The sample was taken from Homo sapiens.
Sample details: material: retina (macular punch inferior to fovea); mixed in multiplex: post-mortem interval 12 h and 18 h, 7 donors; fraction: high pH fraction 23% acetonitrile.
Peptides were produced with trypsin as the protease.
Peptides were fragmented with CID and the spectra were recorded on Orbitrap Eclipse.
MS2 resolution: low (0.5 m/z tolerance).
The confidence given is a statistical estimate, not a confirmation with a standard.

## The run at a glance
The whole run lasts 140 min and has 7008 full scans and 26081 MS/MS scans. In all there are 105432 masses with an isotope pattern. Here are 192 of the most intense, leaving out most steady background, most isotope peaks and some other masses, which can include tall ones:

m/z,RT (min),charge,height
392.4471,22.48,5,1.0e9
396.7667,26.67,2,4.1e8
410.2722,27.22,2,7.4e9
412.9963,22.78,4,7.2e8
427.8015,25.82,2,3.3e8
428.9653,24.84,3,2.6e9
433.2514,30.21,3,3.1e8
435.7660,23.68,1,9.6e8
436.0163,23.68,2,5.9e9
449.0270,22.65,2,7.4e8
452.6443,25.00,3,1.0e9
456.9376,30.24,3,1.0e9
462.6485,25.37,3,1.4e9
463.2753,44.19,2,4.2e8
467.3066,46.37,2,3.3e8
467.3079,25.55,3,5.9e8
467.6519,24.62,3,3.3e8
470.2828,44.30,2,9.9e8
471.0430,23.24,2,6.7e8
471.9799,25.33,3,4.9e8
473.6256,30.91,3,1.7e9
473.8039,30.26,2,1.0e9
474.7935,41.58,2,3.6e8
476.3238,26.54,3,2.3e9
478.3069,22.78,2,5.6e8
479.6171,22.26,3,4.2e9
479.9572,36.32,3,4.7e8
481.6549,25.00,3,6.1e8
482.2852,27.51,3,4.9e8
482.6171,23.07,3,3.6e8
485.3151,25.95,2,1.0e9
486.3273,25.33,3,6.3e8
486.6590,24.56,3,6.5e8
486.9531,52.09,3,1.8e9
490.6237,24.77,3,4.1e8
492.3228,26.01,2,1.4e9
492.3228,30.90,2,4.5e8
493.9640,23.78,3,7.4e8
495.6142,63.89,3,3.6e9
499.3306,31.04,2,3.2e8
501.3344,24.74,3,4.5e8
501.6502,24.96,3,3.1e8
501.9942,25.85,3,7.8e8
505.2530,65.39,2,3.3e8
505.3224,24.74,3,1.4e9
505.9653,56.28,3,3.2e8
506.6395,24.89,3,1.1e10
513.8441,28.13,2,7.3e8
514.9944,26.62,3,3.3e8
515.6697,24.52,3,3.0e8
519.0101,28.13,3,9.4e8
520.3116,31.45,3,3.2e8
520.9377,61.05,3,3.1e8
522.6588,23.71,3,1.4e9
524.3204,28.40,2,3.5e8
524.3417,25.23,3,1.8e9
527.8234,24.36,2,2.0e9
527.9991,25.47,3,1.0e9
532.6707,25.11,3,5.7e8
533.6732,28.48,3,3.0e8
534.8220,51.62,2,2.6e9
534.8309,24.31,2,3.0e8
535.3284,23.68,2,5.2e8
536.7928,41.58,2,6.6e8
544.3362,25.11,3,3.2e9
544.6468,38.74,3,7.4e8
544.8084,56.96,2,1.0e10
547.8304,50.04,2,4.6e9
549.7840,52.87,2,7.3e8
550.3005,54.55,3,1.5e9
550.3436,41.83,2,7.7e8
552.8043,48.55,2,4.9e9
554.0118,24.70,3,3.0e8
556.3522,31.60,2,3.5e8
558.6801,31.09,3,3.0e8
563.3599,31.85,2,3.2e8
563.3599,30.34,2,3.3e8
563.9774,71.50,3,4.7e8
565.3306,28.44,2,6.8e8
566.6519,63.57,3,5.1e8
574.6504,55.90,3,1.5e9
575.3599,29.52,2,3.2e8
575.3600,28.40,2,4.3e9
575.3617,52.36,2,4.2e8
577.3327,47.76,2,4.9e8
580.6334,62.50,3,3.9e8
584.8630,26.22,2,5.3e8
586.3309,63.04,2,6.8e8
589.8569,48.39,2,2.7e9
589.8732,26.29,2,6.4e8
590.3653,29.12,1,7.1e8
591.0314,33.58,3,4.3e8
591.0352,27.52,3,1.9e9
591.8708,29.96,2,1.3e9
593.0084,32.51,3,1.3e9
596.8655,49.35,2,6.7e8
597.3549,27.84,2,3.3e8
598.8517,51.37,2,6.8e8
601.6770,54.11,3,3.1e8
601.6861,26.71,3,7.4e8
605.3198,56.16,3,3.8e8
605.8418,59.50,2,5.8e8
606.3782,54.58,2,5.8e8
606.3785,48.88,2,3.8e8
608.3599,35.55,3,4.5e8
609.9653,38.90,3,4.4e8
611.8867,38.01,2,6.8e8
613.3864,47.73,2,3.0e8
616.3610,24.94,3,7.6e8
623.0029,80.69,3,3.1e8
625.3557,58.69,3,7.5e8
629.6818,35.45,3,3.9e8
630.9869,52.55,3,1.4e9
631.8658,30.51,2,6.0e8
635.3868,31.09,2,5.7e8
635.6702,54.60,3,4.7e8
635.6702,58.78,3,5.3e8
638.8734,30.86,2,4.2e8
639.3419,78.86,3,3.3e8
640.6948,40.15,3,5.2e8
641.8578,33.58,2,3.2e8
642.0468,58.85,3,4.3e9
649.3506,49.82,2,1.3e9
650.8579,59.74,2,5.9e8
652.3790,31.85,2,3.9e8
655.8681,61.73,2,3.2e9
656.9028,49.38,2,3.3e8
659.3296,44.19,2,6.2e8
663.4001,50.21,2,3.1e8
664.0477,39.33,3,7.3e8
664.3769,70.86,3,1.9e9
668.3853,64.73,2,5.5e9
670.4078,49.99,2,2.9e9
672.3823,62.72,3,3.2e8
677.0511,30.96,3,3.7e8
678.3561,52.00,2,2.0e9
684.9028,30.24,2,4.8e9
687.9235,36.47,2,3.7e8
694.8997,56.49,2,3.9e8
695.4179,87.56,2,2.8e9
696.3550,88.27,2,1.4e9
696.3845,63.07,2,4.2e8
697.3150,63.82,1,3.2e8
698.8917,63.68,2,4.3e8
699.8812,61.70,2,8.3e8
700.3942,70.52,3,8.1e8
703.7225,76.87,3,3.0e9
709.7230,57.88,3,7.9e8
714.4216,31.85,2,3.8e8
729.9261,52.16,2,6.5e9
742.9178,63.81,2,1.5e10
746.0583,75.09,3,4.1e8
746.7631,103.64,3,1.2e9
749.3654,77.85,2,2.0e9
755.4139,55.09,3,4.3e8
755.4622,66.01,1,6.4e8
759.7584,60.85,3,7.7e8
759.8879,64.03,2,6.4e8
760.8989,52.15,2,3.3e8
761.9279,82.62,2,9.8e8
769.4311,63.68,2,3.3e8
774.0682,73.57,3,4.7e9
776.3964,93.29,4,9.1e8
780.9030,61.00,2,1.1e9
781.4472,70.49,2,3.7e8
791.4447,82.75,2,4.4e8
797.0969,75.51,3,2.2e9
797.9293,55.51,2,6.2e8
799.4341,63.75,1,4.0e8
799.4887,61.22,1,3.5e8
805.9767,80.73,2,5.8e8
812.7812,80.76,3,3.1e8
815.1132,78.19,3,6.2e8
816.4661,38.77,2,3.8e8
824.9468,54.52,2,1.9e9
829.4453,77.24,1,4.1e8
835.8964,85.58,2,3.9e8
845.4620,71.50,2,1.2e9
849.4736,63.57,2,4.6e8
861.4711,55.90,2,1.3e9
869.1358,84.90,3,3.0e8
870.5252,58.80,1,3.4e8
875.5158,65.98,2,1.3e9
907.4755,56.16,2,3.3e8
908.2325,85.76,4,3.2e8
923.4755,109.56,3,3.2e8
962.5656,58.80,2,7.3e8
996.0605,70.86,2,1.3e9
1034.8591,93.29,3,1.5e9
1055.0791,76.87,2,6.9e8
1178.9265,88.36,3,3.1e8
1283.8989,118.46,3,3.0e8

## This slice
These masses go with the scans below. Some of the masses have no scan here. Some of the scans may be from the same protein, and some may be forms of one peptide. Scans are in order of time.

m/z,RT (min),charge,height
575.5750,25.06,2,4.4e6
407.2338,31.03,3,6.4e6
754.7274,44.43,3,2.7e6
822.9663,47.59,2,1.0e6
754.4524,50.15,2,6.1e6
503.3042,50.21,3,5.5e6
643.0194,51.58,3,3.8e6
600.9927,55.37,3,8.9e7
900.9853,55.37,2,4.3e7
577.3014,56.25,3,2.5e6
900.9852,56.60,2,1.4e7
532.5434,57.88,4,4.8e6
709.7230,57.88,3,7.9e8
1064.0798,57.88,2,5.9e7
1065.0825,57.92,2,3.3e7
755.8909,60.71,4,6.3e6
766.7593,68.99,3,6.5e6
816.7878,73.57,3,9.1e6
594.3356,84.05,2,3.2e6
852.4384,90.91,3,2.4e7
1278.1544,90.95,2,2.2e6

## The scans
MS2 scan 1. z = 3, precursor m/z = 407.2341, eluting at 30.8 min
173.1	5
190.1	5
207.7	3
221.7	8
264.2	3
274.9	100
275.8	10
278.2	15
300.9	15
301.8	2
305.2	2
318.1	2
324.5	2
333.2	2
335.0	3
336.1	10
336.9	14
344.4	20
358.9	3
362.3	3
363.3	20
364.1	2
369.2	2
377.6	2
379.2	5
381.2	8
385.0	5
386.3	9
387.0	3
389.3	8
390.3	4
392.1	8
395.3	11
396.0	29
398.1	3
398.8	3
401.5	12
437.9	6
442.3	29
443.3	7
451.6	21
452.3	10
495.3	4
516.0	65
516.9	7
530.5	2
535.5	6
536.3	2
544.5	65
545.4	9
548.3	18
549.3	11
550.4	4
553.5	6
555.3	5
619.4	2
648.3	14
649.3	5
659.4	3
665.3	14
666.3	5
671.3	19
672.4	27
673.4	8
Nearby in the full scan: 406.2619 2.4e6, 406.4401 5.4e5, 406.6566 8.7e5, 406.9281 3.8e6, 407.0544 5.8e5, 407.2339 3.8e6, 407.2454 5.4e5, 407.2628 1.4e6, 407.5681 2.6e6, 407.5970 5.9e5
Interpretation: [TMTpro]-HIPHIQGN (98%)
From: Solute carrier family 15 member 2 (SLC15A2, Q16348)
Ions assigned: {"190.1": "y2", "318.1": "y3", "665.3": "y6", "442.3": "b1", "555.3": "b2", "278.2": "b2^2", "395.3": "b4^2", "516.0": "b6^2", "344.4": "b6^3", "544.5": "b7^2", "386.3": "b4-H2O^2", "401.5": "prec-H2O^3", "443.3": "b1 iso1", "666.3": "y6 iso1"}

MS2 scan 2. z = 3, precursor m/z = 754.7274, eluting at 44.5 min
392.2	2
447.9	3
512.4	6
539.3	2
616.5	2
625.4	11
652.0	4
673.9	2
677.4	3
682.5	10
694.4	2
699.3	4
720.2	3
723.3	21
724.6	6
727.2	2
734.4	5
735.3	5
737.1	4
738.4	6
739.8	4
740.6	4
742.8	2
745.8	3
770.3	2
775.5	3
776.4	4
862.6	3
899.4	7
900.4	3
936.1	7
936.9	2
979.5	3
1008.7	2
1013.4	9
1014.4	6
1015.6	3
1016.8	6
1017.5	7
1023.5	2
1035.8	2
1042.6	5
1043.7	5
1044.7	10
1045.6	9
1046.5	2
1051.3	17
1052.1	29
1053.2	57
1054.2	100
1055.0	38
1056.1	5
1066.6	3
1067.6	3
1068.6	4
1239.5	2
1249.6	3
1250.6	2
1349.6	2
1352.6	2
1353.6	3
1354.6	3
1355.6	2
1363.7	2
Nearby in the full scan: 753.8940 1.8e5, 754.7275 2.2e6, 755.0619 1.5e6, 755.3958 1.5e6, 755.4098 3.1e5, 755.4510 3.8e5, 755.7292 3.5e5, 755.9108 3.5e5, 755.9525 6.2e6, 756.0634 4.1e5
Interpretation: [TMTpro]-SFC[Carbamidomethyl]AENPEETVSK[TMTpro]R (99%)
From: Arrestin-C (ARR3, P36575)
Ions assigned: {"694.4": "y3", "1249.6": "y8", "625.4": "y8^2", "1363.7": "y9", "682.5": "y9^2", "862.6": "y12^2", "936.1": "y13^2", "392.2": "b1", "539.3": "b2", "699.3": "b3", "770.3": "b4", "899.4": "b5", "1013.4": "b6", "1239.5": "b8", "735.3": "b10^2", "1044.7": "b13^2", "677.4": "y3-NH3", "775.5": "y4-H2O", "900.4": "b5 iso1", "1014.4": "b6 iso1", "1250.6": "y8 iso1"}

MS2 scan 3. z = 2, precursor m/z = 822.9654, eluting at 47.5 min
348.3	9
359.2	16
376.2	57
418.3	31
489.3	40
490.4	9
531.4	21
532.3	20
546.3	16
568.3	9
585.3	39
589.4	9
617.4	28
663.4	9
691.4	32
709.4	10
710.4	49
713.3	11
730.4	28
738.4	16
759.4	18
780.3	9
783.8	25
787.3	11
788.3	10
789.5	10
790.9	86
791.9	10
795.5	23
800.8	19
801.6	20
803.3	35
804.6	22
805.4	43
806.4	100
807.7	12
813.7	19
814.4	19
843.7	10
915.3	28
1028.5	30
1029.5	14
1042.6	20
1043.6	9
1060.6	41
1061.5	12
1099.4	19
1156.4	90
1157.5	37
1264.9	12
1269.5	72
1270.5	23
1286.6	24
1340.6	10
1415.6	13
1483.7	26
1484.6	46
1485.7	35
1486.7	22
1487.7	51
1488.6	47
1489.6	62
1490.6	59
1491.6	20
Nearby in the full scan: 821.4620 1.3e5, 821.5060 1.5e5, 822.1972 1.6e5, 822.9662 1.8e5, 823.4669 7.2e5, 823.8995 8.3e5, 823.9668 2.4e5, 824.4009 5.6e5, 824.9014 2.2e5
Interpretation: [TMTpro]-AIGALTTQPESPR (99%)
From: Synaptic vesicle glycoprotein 2A (SV2A, Q7L0J3)
Ions assigned: {"359.2": "y3", "585.3": "y5", "713.3": "y6", "814.4": "y7", "915.3": "y8", "1028.5": "y9", "1099.4": "y10", "1156.4": "y11", "1269.5": "y12", "376.2": "b1", "489.3": "b2", "546.3": "b3", "617.4": "b4", "730.4": "b5", "1060.6": "b8", "1286.6": "b10", "568.3": "y5-NH3", "1042.6": "b8-H2O", "348.3": "a1", "589.4": "a4", "490.4": "b2 iso1", "1029.5": "y9 iso1", "1061.5": "b8 iso1", "1157.5": "y11 iso1", "1270.5": "y12 iso1"}

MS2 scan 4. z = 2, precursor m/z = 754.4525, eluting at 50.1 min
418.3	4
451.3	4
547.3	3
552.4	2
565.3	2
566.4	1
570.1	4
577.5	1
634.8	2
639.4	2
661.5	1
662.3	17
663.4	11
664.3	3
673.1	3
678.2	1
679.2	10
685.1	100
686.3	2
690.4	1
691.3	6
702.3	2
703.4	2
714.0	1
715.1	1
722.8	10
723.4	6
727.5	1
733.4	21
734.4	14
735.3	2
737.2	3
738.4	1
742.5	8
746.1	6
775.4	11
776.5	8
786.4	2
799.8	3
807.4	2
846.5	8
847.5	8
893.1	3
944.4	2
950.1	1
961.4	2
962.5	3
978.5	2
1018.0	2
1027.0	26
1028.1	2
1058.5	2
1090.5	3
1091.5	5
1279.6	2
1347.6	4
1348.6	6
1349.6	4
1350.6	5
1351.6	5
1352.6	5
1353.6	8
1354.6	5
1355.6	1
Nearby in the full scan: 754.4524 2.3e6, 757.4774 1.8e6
Interpretation: [TMTpro]-IEDIPANK[TMTpro] (98%)
From: Solute carrier family 15 member 2 (SLC15A2, Q16348)
Ions assigned: {"451.3": "y1", "733.4": "y4", "846.5": "y5", "1090.5": "y7", "418.3": "b1", "662.3": "b3", "775.4": "b4"}

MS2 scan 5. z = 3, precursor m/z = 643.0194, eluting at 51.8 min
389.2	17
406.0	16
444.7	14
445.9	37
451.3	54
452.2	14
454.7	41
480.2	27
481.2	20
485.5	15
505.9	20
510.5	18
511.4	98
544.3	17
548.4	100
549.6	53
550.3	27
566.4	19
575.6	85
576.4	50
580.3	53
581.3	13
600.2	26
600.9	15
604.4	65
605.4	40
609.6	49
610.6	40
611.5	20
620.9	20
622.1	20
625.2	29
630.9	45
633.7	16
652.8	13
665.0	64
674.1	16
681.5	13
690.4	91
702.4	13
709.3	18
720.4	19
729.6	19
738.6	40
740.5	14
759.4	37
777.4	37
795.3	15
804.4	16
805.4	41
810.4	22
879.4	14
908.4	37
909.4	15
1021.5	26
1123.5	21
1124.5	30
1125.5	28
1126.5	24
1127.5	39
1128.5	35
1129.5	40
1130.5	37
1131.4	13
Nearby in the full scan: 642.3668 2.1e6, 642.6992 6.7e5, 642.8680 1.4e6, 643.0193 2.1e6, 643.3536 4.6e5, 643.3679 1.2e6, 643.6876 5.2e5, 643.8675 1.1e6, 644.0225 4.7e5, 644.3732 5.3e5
Interpretation: [TMTpro]-C[Carbamidomethyl]TQTLLEGDGPK[TMTpro] (99%)
From: Cellular retinoic acid-binding protein 1 (CRABP1, P29762)
Ions assigned: {"451.3": "y1", "548.4": "y2", "605.4": "y3", "720.4": "y4", "777.4": "y5", "510.5": "y7^2", "795.3": "b4", "908.4": "b5", "1021.5": "b6", "511.4": "b6^2", "575.6": "b7^2", "604.4": "b8^2", "690.4": "b10^2", "702.4": "y4-H2O", "652.8": "b9-H2O^2", "681.5": "y10^2 or b10-H2O^2", "452.2": "y1 iso1", "909.4": "b5 iso1"}

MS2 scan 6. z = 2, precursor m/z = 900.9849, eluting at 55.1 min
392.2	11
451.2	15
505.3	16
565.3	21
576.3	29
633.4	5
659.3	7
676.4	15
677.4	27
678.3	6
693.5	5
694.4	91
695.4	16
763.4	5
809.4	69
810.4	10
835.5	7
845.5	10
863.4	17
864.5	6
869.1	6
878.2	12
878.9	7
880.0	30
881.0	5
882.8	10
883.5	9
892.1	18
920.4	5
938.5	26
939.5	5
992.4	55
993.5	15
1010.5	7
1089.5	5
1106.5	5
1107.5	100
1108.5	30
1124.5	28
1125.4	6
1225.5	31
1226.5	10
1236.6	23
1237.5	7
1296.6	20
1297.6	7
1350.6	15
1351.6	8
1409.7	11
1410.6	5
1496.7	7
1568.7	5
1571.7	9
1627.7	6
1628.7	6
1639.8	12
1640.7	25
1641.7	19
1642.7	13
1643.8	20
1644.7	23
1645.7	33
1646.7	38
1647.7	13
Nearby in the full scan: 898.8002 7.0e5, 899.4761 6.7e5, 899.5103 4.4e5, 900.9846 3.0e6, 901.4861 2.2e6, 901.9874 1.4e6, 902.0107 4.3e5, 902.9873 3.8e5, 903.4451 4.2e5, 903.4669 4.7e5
Interpretation: [TMTpro]-SLATWEN[Deamidated]ENK[TMTpro] (98%)
From: Cellular retinoic acid-binding protein 1 (CRABP1, P29762)
Ions assigned: {"451.2": "y1", "565.3": "y2", "694.4": "y3", "809.4": "y4", "938.5": "y5", "1124.5": "y6", "1225.5": "y7", "1296.6": "y8", "1409.7": "y9", "392.2": "b1", "505.3": "b2", "576.3": "b3", "677.4": "b4", "863.4": "b5", "992.4": "b6", "1107.5": "b7", "1236.6": "b8", "1350.6": "b9", "676.4": "y3-H2O", "920.4": "y5-H2O", "1106.5": "y6-H2O", "659.3": "b4-H2O", "845.5": "b5-H2O", "1089.5": "b7-H2O", "835.5": "a5", "892.1": "prec-H2O^2", "678.3": "b4 iso1", "695.4": "y3 iso1", "810.4": "y4 iso1", "864.5": "b5 iso1", "939.5": "y5 iso1", "993.5": "b6 iso1", "1108.5": "b7 iso1", "1125.4": "y6 iso1", "1226.5": "y7 iso1", "1237.5": "b8 iso1", "1297.6": "y8 iso1", "1351.6": "b9 iso1", "1410.6": "y9 iso1"}

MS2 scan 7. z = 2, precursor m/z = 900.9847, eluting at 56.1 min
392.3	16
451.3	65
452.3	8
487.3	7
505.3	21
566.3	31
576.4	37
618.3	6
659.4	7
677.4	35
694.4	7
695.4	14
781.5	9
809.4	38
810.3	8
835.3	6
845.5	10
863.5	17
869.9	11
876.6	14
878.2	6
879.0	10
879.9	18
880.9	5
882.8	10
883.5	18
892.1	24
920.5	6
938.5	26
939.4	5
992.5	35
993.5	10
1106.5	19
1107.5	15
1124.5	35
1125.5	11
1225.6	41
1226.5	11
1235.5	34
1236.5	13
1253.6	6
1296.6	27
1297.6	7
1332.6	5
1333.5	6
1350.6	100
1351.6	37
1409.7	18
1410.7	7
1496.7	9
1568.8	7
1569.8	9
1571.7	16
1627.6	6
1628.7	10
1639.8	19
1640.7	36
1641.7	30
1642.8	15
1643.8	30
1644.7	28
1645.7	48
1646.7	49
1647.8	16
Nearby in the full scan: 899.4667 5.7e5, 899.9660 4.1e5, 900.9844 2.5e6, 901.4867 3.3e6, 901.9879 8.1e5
The same precursor as scan 6. A modification may sit on another residue here, which would move the fragments between the two sites. Recurring here: scan 6's b9, y1, y4, y5, y6, y7, y8 and y9.
Interpretation: [TMTpro]-SLATWENEN[Deamidated]K[TMTpro] (99%)
From: Cellular retinoic acid-binding protein 1 (CRABP1, P29762)
Ions assigned: {"451.3": "y1", "566.3": "y2", "695.4": "y3", "809.4": "y4", "938.5": "y5", "1124.5": "y6", "1225.6": "y7", "1296.6": "y8", "1409.7": "y9", "392.3": "b1", "505.3": "b2", "576.4": "b3", "677.4": "b4", "863.5": "b5", "992.5": "b6", "1106.5": "b7", "1235.5": "b8", "1350.6": "b9", "920.5": "y5-H2O", "487.3": "b2-H2O", "659.4": "b4-H2O", "845.5": "b5-H2O", "1332.6": "b9-H2O", "1333.5": "b9-NH3", "892.1": "prec-H2O^2", "452.3": "y1 iso1", "810.3": "y4 iso1", "939.4": "y5 iso1", "993.5": "b6 iso1", "1125.5": "y6 iso1", "1226.5": "y7 iso1", "1236.5": "b8 iso1", "1297.6": "y8 iso1", "1351.6": "b9 iso1", "1410.7": "y9 iso1"}

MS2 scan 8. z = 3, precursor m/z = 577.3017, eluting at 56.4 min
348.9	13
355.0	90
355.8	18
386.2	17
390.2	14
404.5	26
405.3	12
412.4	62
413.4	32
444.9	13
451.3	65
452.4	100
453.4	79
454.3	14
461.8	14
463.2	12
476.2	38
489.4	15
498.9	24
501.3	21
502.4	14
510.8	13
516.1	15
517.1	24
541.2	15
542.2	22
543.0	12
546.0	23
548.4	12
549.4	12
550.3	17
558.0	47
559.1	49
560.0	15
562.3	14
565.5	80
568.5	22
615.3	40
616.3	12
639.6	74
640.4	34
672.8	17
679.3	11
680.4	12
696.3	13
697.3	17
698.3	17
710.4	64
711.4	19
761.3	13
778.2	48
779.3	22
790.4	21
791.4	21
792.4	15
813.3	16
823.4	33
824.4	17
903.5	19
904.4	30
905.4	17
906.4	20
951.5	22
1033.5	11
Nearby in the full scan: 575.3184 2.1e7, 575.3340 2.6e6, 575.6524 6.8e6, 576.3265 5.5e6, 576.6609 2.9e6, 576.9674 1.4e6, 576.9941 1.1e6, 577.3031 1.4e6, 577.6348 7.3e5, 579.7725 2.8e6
Interpretation: [TMTpro]-EYLLQYNDPNR isolated at M+1 (99%)
From: NADH dehydrogenase [ubiquinone] 1 beta subcomplex subunit 4 (NDUFB4, O95168)
Ions assigned: {"386.2": "y3", "501.3": "y4", "906.4": "y7", "710.4": "b3", "823.4": "b4", "951.5": "b5", "476.2": "b5^2", "558.0": "b6^2", "761.3": "y6-NH3", "615.3": "y5 or b7^2", "778.2": "y6 or b10^2", "711.4": "b3 iso1", "824.4": "b4 iso1"}

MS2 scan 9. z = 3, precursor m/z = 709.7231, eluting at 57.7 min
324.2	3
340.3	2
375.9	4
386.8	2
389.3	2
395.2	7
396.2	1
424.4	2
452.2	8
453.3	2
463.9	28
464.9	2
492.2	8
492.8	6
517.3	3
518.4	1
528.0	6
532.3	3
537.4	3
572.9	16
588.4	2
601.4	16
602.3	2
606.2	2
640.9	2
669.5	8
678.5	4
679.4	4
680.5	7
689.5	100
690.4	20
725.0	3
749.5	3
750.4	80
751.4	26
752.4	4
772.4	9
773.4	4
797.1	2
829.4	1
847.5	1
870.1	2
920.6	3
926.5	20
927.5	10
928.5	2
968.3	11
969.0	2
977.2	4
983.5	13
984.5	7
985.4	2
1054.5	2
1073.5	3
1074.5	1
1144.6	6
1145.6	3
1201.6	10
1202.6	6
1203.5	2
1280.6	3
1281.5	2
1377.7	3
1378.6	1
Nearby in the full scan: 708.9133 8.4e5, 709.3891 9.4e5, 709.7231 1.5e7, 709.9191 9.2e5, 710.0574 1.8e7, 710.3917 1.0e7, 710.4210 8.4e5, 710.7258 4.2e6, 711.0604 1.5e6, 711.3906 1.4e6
Interpretation: [TMTpro]-VQFAPPEAGPGPSAQTIR (99%)
From: Arrestin-C (ARR3, P36575)
Ions assigned: {"389.3": "y3", "517.3": "y4", "588.4": "y5", "772.4": "y7", "386.8": "y7^2", "926.5": "y9", "463.9": "y9^2", "983.5": "y10", "492.2": "y10^2", "1054.5": "y11", "528.0": "y11^2", "1280.6": "y13", "1377.7": "y14", "689.5": "y14^2", "725.0": "y15^2", "532.3": "b2", "679.4": "b3", "750.4": "b4", "847.5": "b5", "1073.5": "b7", "1144.6": "b8", "572.9": "b8^2", "1201.6": "b9", "601.4": "b9^2", "678.5": "b11^2", "870.1": "b15^2", "920.6": "b16^2", "977.2": "b17^2", "669.5": "b11-H2O^2", "968.3": "b17-H2O^2", "751.4": "b4 iso1", "773.4": "y7 iso1", "984.5": "y10 iso1", "1074.5": "b7 iso1", "1145.6": "b8 iso1", "1202.6": "b9 iso1", "1281.5": "y13 iso1", "1378.6": "y14 iso1"}

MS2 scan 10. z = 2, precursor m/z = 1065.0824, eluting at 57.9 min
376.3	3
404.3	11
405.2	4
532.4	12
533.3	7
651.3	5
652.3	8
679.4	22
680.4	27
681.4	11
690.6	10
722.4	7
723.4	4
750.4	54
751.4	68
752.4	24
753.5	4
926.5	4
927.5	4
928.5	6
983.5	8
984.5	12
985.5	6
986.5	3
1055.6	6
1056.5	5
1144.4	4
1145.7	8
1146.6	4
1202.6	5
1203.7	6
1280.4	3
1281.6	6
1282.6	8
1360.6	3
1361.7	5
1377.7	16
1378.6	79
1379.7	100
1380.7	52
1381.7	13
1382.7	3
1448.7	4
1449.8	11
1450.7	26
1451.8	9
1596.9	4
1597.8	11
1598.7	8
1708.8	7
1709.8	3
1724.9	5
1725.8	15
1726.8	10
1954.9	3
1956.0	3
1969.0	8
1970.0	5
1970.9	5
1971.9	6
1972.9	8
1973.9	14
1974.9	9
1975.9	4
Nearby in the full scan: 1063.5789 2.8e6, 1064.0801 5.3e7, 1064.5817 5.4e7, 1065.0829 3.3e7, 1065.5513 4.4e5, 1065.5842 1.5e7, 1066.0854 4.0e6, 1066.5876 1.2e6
Interpretation: [TMTpro]-VQFAPPEAGPGPSAQ[Deamidated]TIR isolated at M+1 (75%) or [TMTpro]-VQFAPPEAGPGPSAQTIR isolated at M+2 (10%)
From: Arrestin-C (ARR3, P36575)
Ions assigned (best match): {"984.5": "y10", "1378.6": "y14", "1449.8": "y15", "1596.9": "y16", "1724.9": "y17", "404.3": "b1", "532.4": "b2", "679.4": "b3", "750.4": "b4", "1361.7": "y14-NH3", "926.5": "b6-H2O", "376.3": "a1", "651.3": "a3", "722.4": "a4", "985.5": "y10 iso1"}

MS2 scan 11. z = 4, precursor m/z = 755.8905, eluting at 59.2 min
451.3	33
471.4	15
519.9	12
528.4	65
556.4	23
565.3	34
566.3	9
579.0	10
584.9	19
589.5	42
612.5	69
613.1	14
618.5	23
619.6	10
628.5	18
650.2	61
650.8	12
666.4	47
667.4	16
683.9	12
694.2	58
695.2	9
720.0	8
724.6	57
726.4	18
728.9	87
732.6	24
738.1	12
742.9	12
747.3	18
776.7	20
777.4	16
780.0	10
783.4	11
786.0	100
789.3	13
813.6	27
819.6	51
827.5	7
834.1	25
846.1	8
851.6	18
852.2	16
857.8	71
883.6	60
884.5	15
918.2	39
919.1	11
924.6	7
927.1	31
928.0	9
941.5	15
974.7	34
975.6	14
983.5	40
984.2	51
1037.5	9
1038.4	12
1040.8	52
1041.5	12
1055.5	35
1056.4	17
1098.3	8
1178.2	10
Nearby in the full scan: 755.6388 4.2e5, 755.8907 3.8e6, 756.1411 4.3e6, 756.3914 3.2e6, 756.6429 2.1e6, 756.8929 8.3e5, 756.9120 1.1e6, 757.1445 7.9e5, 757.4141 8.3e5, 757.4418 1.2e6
Interpretation: [TMTpro]-EVHYHGEPISVNVSINN[Deamidated]C[Carbamidomethyl]TNK[TMTpro] (50%) or [TMTpro]-EVHYHGEPISVNVSINNC[Carbamidomethyl]TN[Deamidated]K[TMTpro] (25%) or [TMTpro]-EVHYHGEPISVNVSIN[Deamidated]NC[Carbamidomethyl]TNK[TMTpro] (20%)
From: Arrestin-C (ARR3, P36575)
Ions assigned (best match): {"451.3": "y1", "565.3": "y2", "666.4": "y3", "941.5": "y5", "471.4": "y5^2", "1055.5": "y6", "528.4": "y6^2", "584.9": "y7^2", "628.5": "y8^2", "579.0": "b7^2", "683.9": "b9^2", "834.1": "b12^2", "883.6": "b13^2", "589.5": "b13^3", "927.1": "b14^2", "983.5": "b15^2", "1040.8": "b16^2", "694.2": "b16^3", "1098.3": "b17^2", "732.6": "b17^3", "1178.2": "b18^2", "786.0": "b18^3", "857.8": "b20^3", "1037.5": "y6-H2O", "1038.4": "y6-NH3", "566.3": "y2 iso1", "667.4": "y3 iso1", "1056.4": "y6 iso1"}

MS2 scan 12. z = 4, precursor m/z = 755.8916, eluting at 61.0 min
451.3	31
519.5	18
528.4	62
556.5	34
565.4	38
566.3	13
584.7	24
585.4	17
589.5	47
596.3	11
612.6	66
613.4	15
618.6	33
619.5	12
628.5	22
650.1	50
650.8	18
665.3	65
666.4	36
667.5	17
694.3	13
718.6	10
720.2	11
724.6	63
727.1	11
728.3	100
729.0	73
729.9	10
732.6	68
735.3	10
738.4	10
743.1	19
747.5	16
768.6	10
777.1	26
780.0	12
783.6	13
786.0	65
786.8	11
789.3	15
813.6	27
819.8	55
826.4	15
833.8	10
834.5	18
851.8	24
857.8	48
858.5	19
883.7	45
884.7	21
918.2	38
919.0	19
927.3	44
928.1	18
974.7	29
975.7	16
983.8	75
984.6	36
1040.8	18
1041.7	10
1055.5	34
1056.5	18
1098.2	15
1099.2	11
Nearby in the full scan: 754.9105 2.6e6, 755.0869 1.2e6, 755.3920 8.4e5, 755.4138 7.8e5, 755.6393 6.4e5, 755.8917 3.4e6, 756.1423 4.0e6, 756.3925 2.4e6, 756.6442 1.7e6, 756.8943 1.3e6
Interpretation: [TMTpro]-EVHYHGEPISVNVSIN[Deamidated]NC[Carbamidomethyl]TNK[TMTpro] (40%) or [TMTpro]-EVHYHGEPISVN[Deamidated]VSINNC[Carbamidomethyl]TNK[TMTpro] (30%) or [TMTpro]-EVHYHGEPISVNVSINN[Deamidated]C[Carbamidomethyl]TNK[TMTpro] (25%)
From: Arrestin-C (ARR3, P36575)
Ions assigned (best match): {"451.3": "y1", "565.4": "y2", "826.4": "y4", "1055.5": "y6", "528.4": "y6^2", "628.5": "y8^2", "777.1": "b11^2", "556.5": "b12^3", "883.7": "b13^2", "589.5": "b13^3", "927.3": "b14^2", "983.8": "b15^2", "1098.2": "b17^2", "732.6": "b17^3", "786.0": "b18^3", "718.6": "b10-H2O^2", "566.3": "y2 iso1", "1056.5": "y6 iso1"}

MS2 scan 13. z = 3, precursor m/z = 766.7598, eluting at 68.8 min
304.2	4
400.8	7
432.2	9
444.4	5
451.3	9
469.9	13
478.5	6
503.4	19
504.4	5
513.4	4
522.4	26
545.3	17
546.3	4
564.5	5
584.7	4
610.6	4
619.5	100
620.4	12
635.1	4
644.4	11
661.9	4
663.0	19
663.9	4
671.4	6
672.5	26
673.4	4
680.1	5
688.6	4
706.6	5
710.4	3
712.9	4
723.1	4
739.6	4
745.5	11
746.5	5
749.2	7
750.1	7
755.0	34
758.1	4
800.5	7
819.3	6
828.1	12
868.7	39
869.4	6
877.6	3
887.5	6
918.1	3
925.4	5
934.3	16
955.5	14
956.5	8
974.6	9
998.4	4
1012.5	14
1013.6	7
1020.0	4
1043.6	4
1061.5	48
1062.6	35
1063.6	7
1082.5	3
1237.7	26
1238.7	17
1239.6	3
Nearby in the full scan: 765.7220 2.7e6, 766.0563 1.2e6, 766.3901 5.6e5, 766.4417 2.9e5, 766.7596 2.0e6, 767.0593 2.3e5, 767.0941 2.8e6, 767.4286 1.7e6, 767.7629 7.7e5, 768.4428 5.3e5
Interpretation: [TMTpro]-VVPAESSSPQGPLTVLQER (99%)
From: Arrestin-C (ARR3, P36575)
Ions assigned: {"304.2": "y2", "432.2": "y3", "545.3": "y4", "644.4": "y5", "745.5": "y6", "955.5": "y8", "1012.5": "y9", "1237.7": "y11", "619.5": "y11^2", "663.0": "y12^2", "706.6": "y13^2", "503.4": "b2", "671.4": "b4", "800.5": "b5", "887.5": "b6", "974.6": "b7", "1061.5": "b8", "672.5": "b11^2", "828.1": "b14^2", "877.6": "b15^2", "934.3": "b16^2", "1043.6": "b8-H2O", "868.7": "b15-H2O^2", "504.4": "b2 iso1", "546.3": "y4 iso1", "746.5": "y6 iso1", "1013.6": "y9 iso1", "1238.7": "y11 iso1"}

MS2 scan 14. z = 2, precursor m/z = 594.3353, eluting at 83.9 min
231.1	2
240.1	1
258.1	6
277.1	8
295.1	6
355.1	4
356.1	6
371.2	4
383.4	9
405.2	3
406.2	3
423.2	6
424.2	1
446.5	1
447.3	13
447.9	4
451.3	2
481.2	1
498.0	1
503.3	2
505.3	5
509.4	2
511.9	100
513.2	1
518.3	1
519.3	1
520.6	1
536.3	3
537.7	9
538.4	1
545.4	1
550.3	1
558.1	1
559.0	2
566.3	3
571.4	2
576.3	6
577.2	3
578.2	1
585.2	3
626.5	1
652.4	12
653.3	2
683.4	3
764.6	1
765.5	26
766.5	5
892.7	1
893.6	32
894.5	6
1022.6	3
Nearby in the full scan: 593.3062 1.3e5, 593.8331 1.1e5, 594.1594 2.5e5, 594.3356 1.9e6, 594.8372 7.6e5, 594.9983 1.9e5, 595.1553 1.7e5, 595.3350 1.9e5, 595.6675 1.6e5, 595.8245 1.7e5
Interpretation: [TMTpro]-TVFIQEF (99%)
From: Arrestin-C (ARR3, P36575)
Ions assigned: {"295.1": "y2", "423.2": "y3", "536.3": "y4", "683.4": "y5", "505.3": "b2", "652.4": "b3", "765.5": "b4", "893.6": "b5", "1022.6": "b6", "277.1": "y2-H2O", "405.2": "y3-H2O", "424.2": "y3 iso1", "653.3": "b3 iso1", "766.5": "b4 iso1", "894.5": "b5 iso1"}

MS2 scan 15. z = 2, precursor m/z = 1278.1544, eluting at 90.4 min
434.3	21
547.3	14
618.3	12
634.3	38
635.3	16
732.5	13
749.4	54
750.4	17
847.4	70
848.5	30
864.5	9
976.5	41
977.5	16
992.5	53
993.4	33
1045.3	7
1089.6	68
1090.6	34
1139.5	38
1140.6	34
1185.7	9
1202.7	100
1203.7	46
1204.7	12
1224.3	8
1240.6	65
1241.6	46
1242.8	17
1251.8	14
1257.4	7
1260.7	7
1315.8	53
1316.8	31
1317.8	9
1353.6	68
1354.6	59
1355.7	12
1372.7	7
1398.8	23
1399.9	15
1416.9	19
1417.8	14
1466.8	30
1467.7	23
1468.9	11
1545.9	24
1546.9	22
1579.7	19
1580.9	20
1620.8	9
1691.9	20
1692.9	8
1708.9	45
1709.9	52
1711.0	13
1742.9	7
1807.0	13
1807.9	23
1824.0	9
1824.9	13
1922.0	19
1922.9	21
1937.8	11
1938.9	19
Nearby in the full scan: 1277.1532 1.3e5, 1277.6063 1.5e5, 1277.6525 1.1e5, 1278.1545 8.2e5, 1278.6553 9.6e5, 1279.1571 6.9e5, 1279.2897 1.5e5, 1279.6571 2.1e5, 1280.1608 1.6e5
Interpretation: [TMTpro]-ELANDELILTFGADDVVC[Carbamidomethyl]TR (99%)
From: Cellular retinoic acid-binding protein 1 (CRABP1, P29762)
Ions assigned: {"634.3": "y5", "749.4": "y6", "864.5": "y7", "992.5": "y9", "1139.5": "y10", "1240.6": "y11", "1353.6": "y12", "1466.8": "y13", "1708.9": "y15", "1824.0": "y16", "434.3": "b1", "547.3": "b2", "618.3": "b3", "732.5": "b4", "847.4": "b5", "976.5": "b6", "1089.6": "b7", "1202.7": "b8", "1315.8": "b9", "1416.9": "b10", "1620.8": "b12", "1691.9": "b13", "1807.0": "b14", "1922.0": "b15", "1185.7": "b8-NH3", "1398.8": "b10-H2O", "1545.9": "b11-H2O", "635.3": "y5 iso1", "750.4": "y6 iso1", "848.5": "b5 iso1", "977.5": "b6 iso1", "993.4": "y9 iso1", "1090.6": "b7 iso1", "1203.7": "b8 iso1", "1241.6": "y11 iso1", "1316.8": "b9 iso1", "1354.6": "y12 iso1", "1399.9": "b10-H2O iso1", "1417.8": "b10 iso1", "1467.7": "y13 iso1", "1546.9": "b11-H2O iso1", "1692.9": "b13 iso1", "1709.9": "y15 iso1", "1922.9": "b15 iso1"}

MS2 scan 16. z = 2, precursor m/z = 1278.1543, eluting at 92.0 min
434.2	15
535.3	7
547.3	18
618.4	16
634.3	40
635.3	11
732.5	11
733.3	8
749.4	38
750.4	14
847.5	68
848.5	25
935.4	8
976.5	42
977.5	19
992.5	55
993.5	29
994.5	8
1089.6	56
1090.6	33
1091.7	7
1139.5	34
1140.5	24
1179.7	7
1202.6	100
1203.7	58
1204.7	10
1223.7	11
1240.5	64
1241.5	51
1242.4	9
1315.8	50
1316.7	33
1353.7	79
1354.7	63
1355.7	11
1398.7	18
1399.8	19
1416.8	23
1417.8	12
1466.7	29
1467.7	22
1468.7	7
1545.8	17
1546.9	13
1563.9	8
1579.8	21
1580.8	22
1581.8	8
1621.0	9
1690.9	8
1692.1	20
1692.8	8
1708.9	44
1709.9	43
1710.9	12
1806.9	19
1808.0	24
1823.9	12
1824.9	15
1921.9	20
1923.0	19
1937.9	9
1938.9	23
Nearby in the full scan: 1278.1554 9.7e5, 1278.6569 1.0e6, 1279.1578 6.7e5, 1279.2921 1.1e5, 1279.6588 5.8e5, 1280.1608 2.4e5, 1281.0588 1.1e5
Same precursor as scan 15, but 2 min later. Recurring here: that scan's y6, y9, y10, y11, y12, y13, y15 and y16.
Interpretation: [TMTpro]-ELANDELILTFGADDVVC[Carbamidomethyl]TR (99%)
From: Cellular retinoic acid-binding protein 1 (CRABP1, P29762)
Ions assigned: {"535.3": "y4", "634.3": "y5", "749.4": "y6", "935.4": "y8", "992.5": "y9", "1139.5": "y10", "1240.5": "y11", "1353.7": "y12", "1466.7": "y13", "1579.8": "y14", "1708.9": "y15", "1823.9": "y16", "1937.9": "y17", "434.2": "b1", "547.3": "b2", "618.4": "b3", "732.5": "b4", "847.5": "b5", "976.5": "b6", "1089.6": "b7", "1202.6": "b8", "1315.8": "b9", "1416.8": "b10", "1563.9": "b11", "1621.0": "b12", "1692.1": "b13", "1806.9": "b14", "1921.9": "b15", "1690.9": "y15-H2O", "1398.7": "b10-H2O", "1399.8": "b10-NH3", "1545.8": "b11-H2O", "635.3": "y5 iso1", "750.4": "y6 iso1", "848.5": "b5 iso1", "977.5": "b6 iso1", "993.5": "y9 iso1", "1090.6": "b7 iso1", "1140.5": "y10 iso1", "1203.7": "b8 iso1", "1241.5": "y11 iso1", "1316.7": "b9 iso1", "1354.7": "y12 iso1", "1417.8": "b10 iso1", "1467.7": "y13 iso1", "1580.8": "y14 iso1", "1709.9": "y15 iso1", "1808.0": "b14 iso1", "1824.9": "y16 iso1", "1923.0": "b15 iso1"}

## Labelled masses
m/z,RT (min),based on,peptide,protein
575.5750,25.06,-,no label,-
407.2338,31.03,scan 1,[TMTpro]-HIPHIQGN,SLC15A2
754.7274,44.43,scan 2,[TMTpro]-SFC[Carbamidomethyl]AENPEETVSK[TMTpro]R,ARR3
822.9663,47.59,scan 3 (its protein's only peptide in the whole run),[TMTpro]-AIGALTTQPESPR,SV2A (rests on one peptide)
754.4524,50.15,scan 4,[TMTpro]-IEDIPANK[TMTpro],SLC15A2
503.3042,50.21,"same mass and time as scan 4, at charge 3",[TMTpro]-IEDIPANK[TMTpro],SLC15A2
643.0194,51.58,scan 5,[TMTpro]-C[Carbamidomethyl]TQTLLEGDGPK[TMTpro],CRABP1
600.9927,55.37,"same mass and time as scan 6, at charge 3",[TMTpro]-SLATWEN[Deamidated]ENK[TMTpro],CRABP1
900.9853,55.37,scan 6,[TMTpro]-SLATWEN[Deamidated]ENK[TMTpro],CRABP1
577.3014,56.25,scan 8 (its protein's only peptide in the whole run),[TMTpro]-EYLLQYNDPNR isolated at M+1,NDUFB4 (rests on one peptide)
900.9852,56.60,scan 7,[TMTpro]-SLATWENEN[Deamidated]K[TMTpro],CRABP1
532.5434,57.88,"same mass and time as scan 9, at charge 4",[TMTpro]-VQFAPPEAGPGPSAQTIR,ARR3
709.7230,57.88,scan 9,[TMTpro]-VQFAPPEAGPGPSAQTIR,ARR3
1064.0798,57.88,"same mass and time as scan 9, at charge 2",[TMTpro]-VQFAPPEAGPGPSAQTIR,ARR3
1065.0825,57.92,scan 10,[TMTpro]-VQFAPPEAGPGPSAQ[Deamidated]TIR isolated at M+1 (uncertain),ARR3
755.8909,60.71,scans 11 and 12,[TMTpro]-EVHYHGEPISVNVSINN[Deamidated]C[Carbamidomethyl]TNK[TMTpro] (site uncertain),ARR3
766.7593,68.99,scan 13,[TMTpro]-VVPAESSSPQGPLTVLQER,ARR3
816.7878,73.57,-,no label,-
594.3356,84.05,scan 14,[TMTpro]-TVFIQEF,ARR3
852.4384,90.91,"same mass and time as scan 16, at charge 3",[TMTpro]-ELANDELILTFGADDVVC[Carbamidomethyl]TR,CRABP1
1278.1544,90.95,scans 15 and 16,[TMTpro]-ELANDELILTFGADDVVC[Carbamidomethyl]TR,CRABP1

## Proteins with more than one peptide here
- Scans 1 and 4: 2 peptides of Solute carrier family 15 member 2 (SLC15A2, Q16348). These scans cover residues 598-605 and 711-718 of its 729 residues.
- Scans 2, 9, 10, 11, 12, 13 and 14: 5 peptides of Arrestin-C (ARR3, P36575). These scans cover residues 82-100, 145-158, 168-185, 203-223 and 249-255 of its 388 residues.
- Scans 5, 6, 7, 15 and 16: 3 peptides of Cellular retinoic acid-binding protein 1 (CRABP1, P29762). These scans cover residues 84-93, 96-107 and 113-132 of its 137 residues.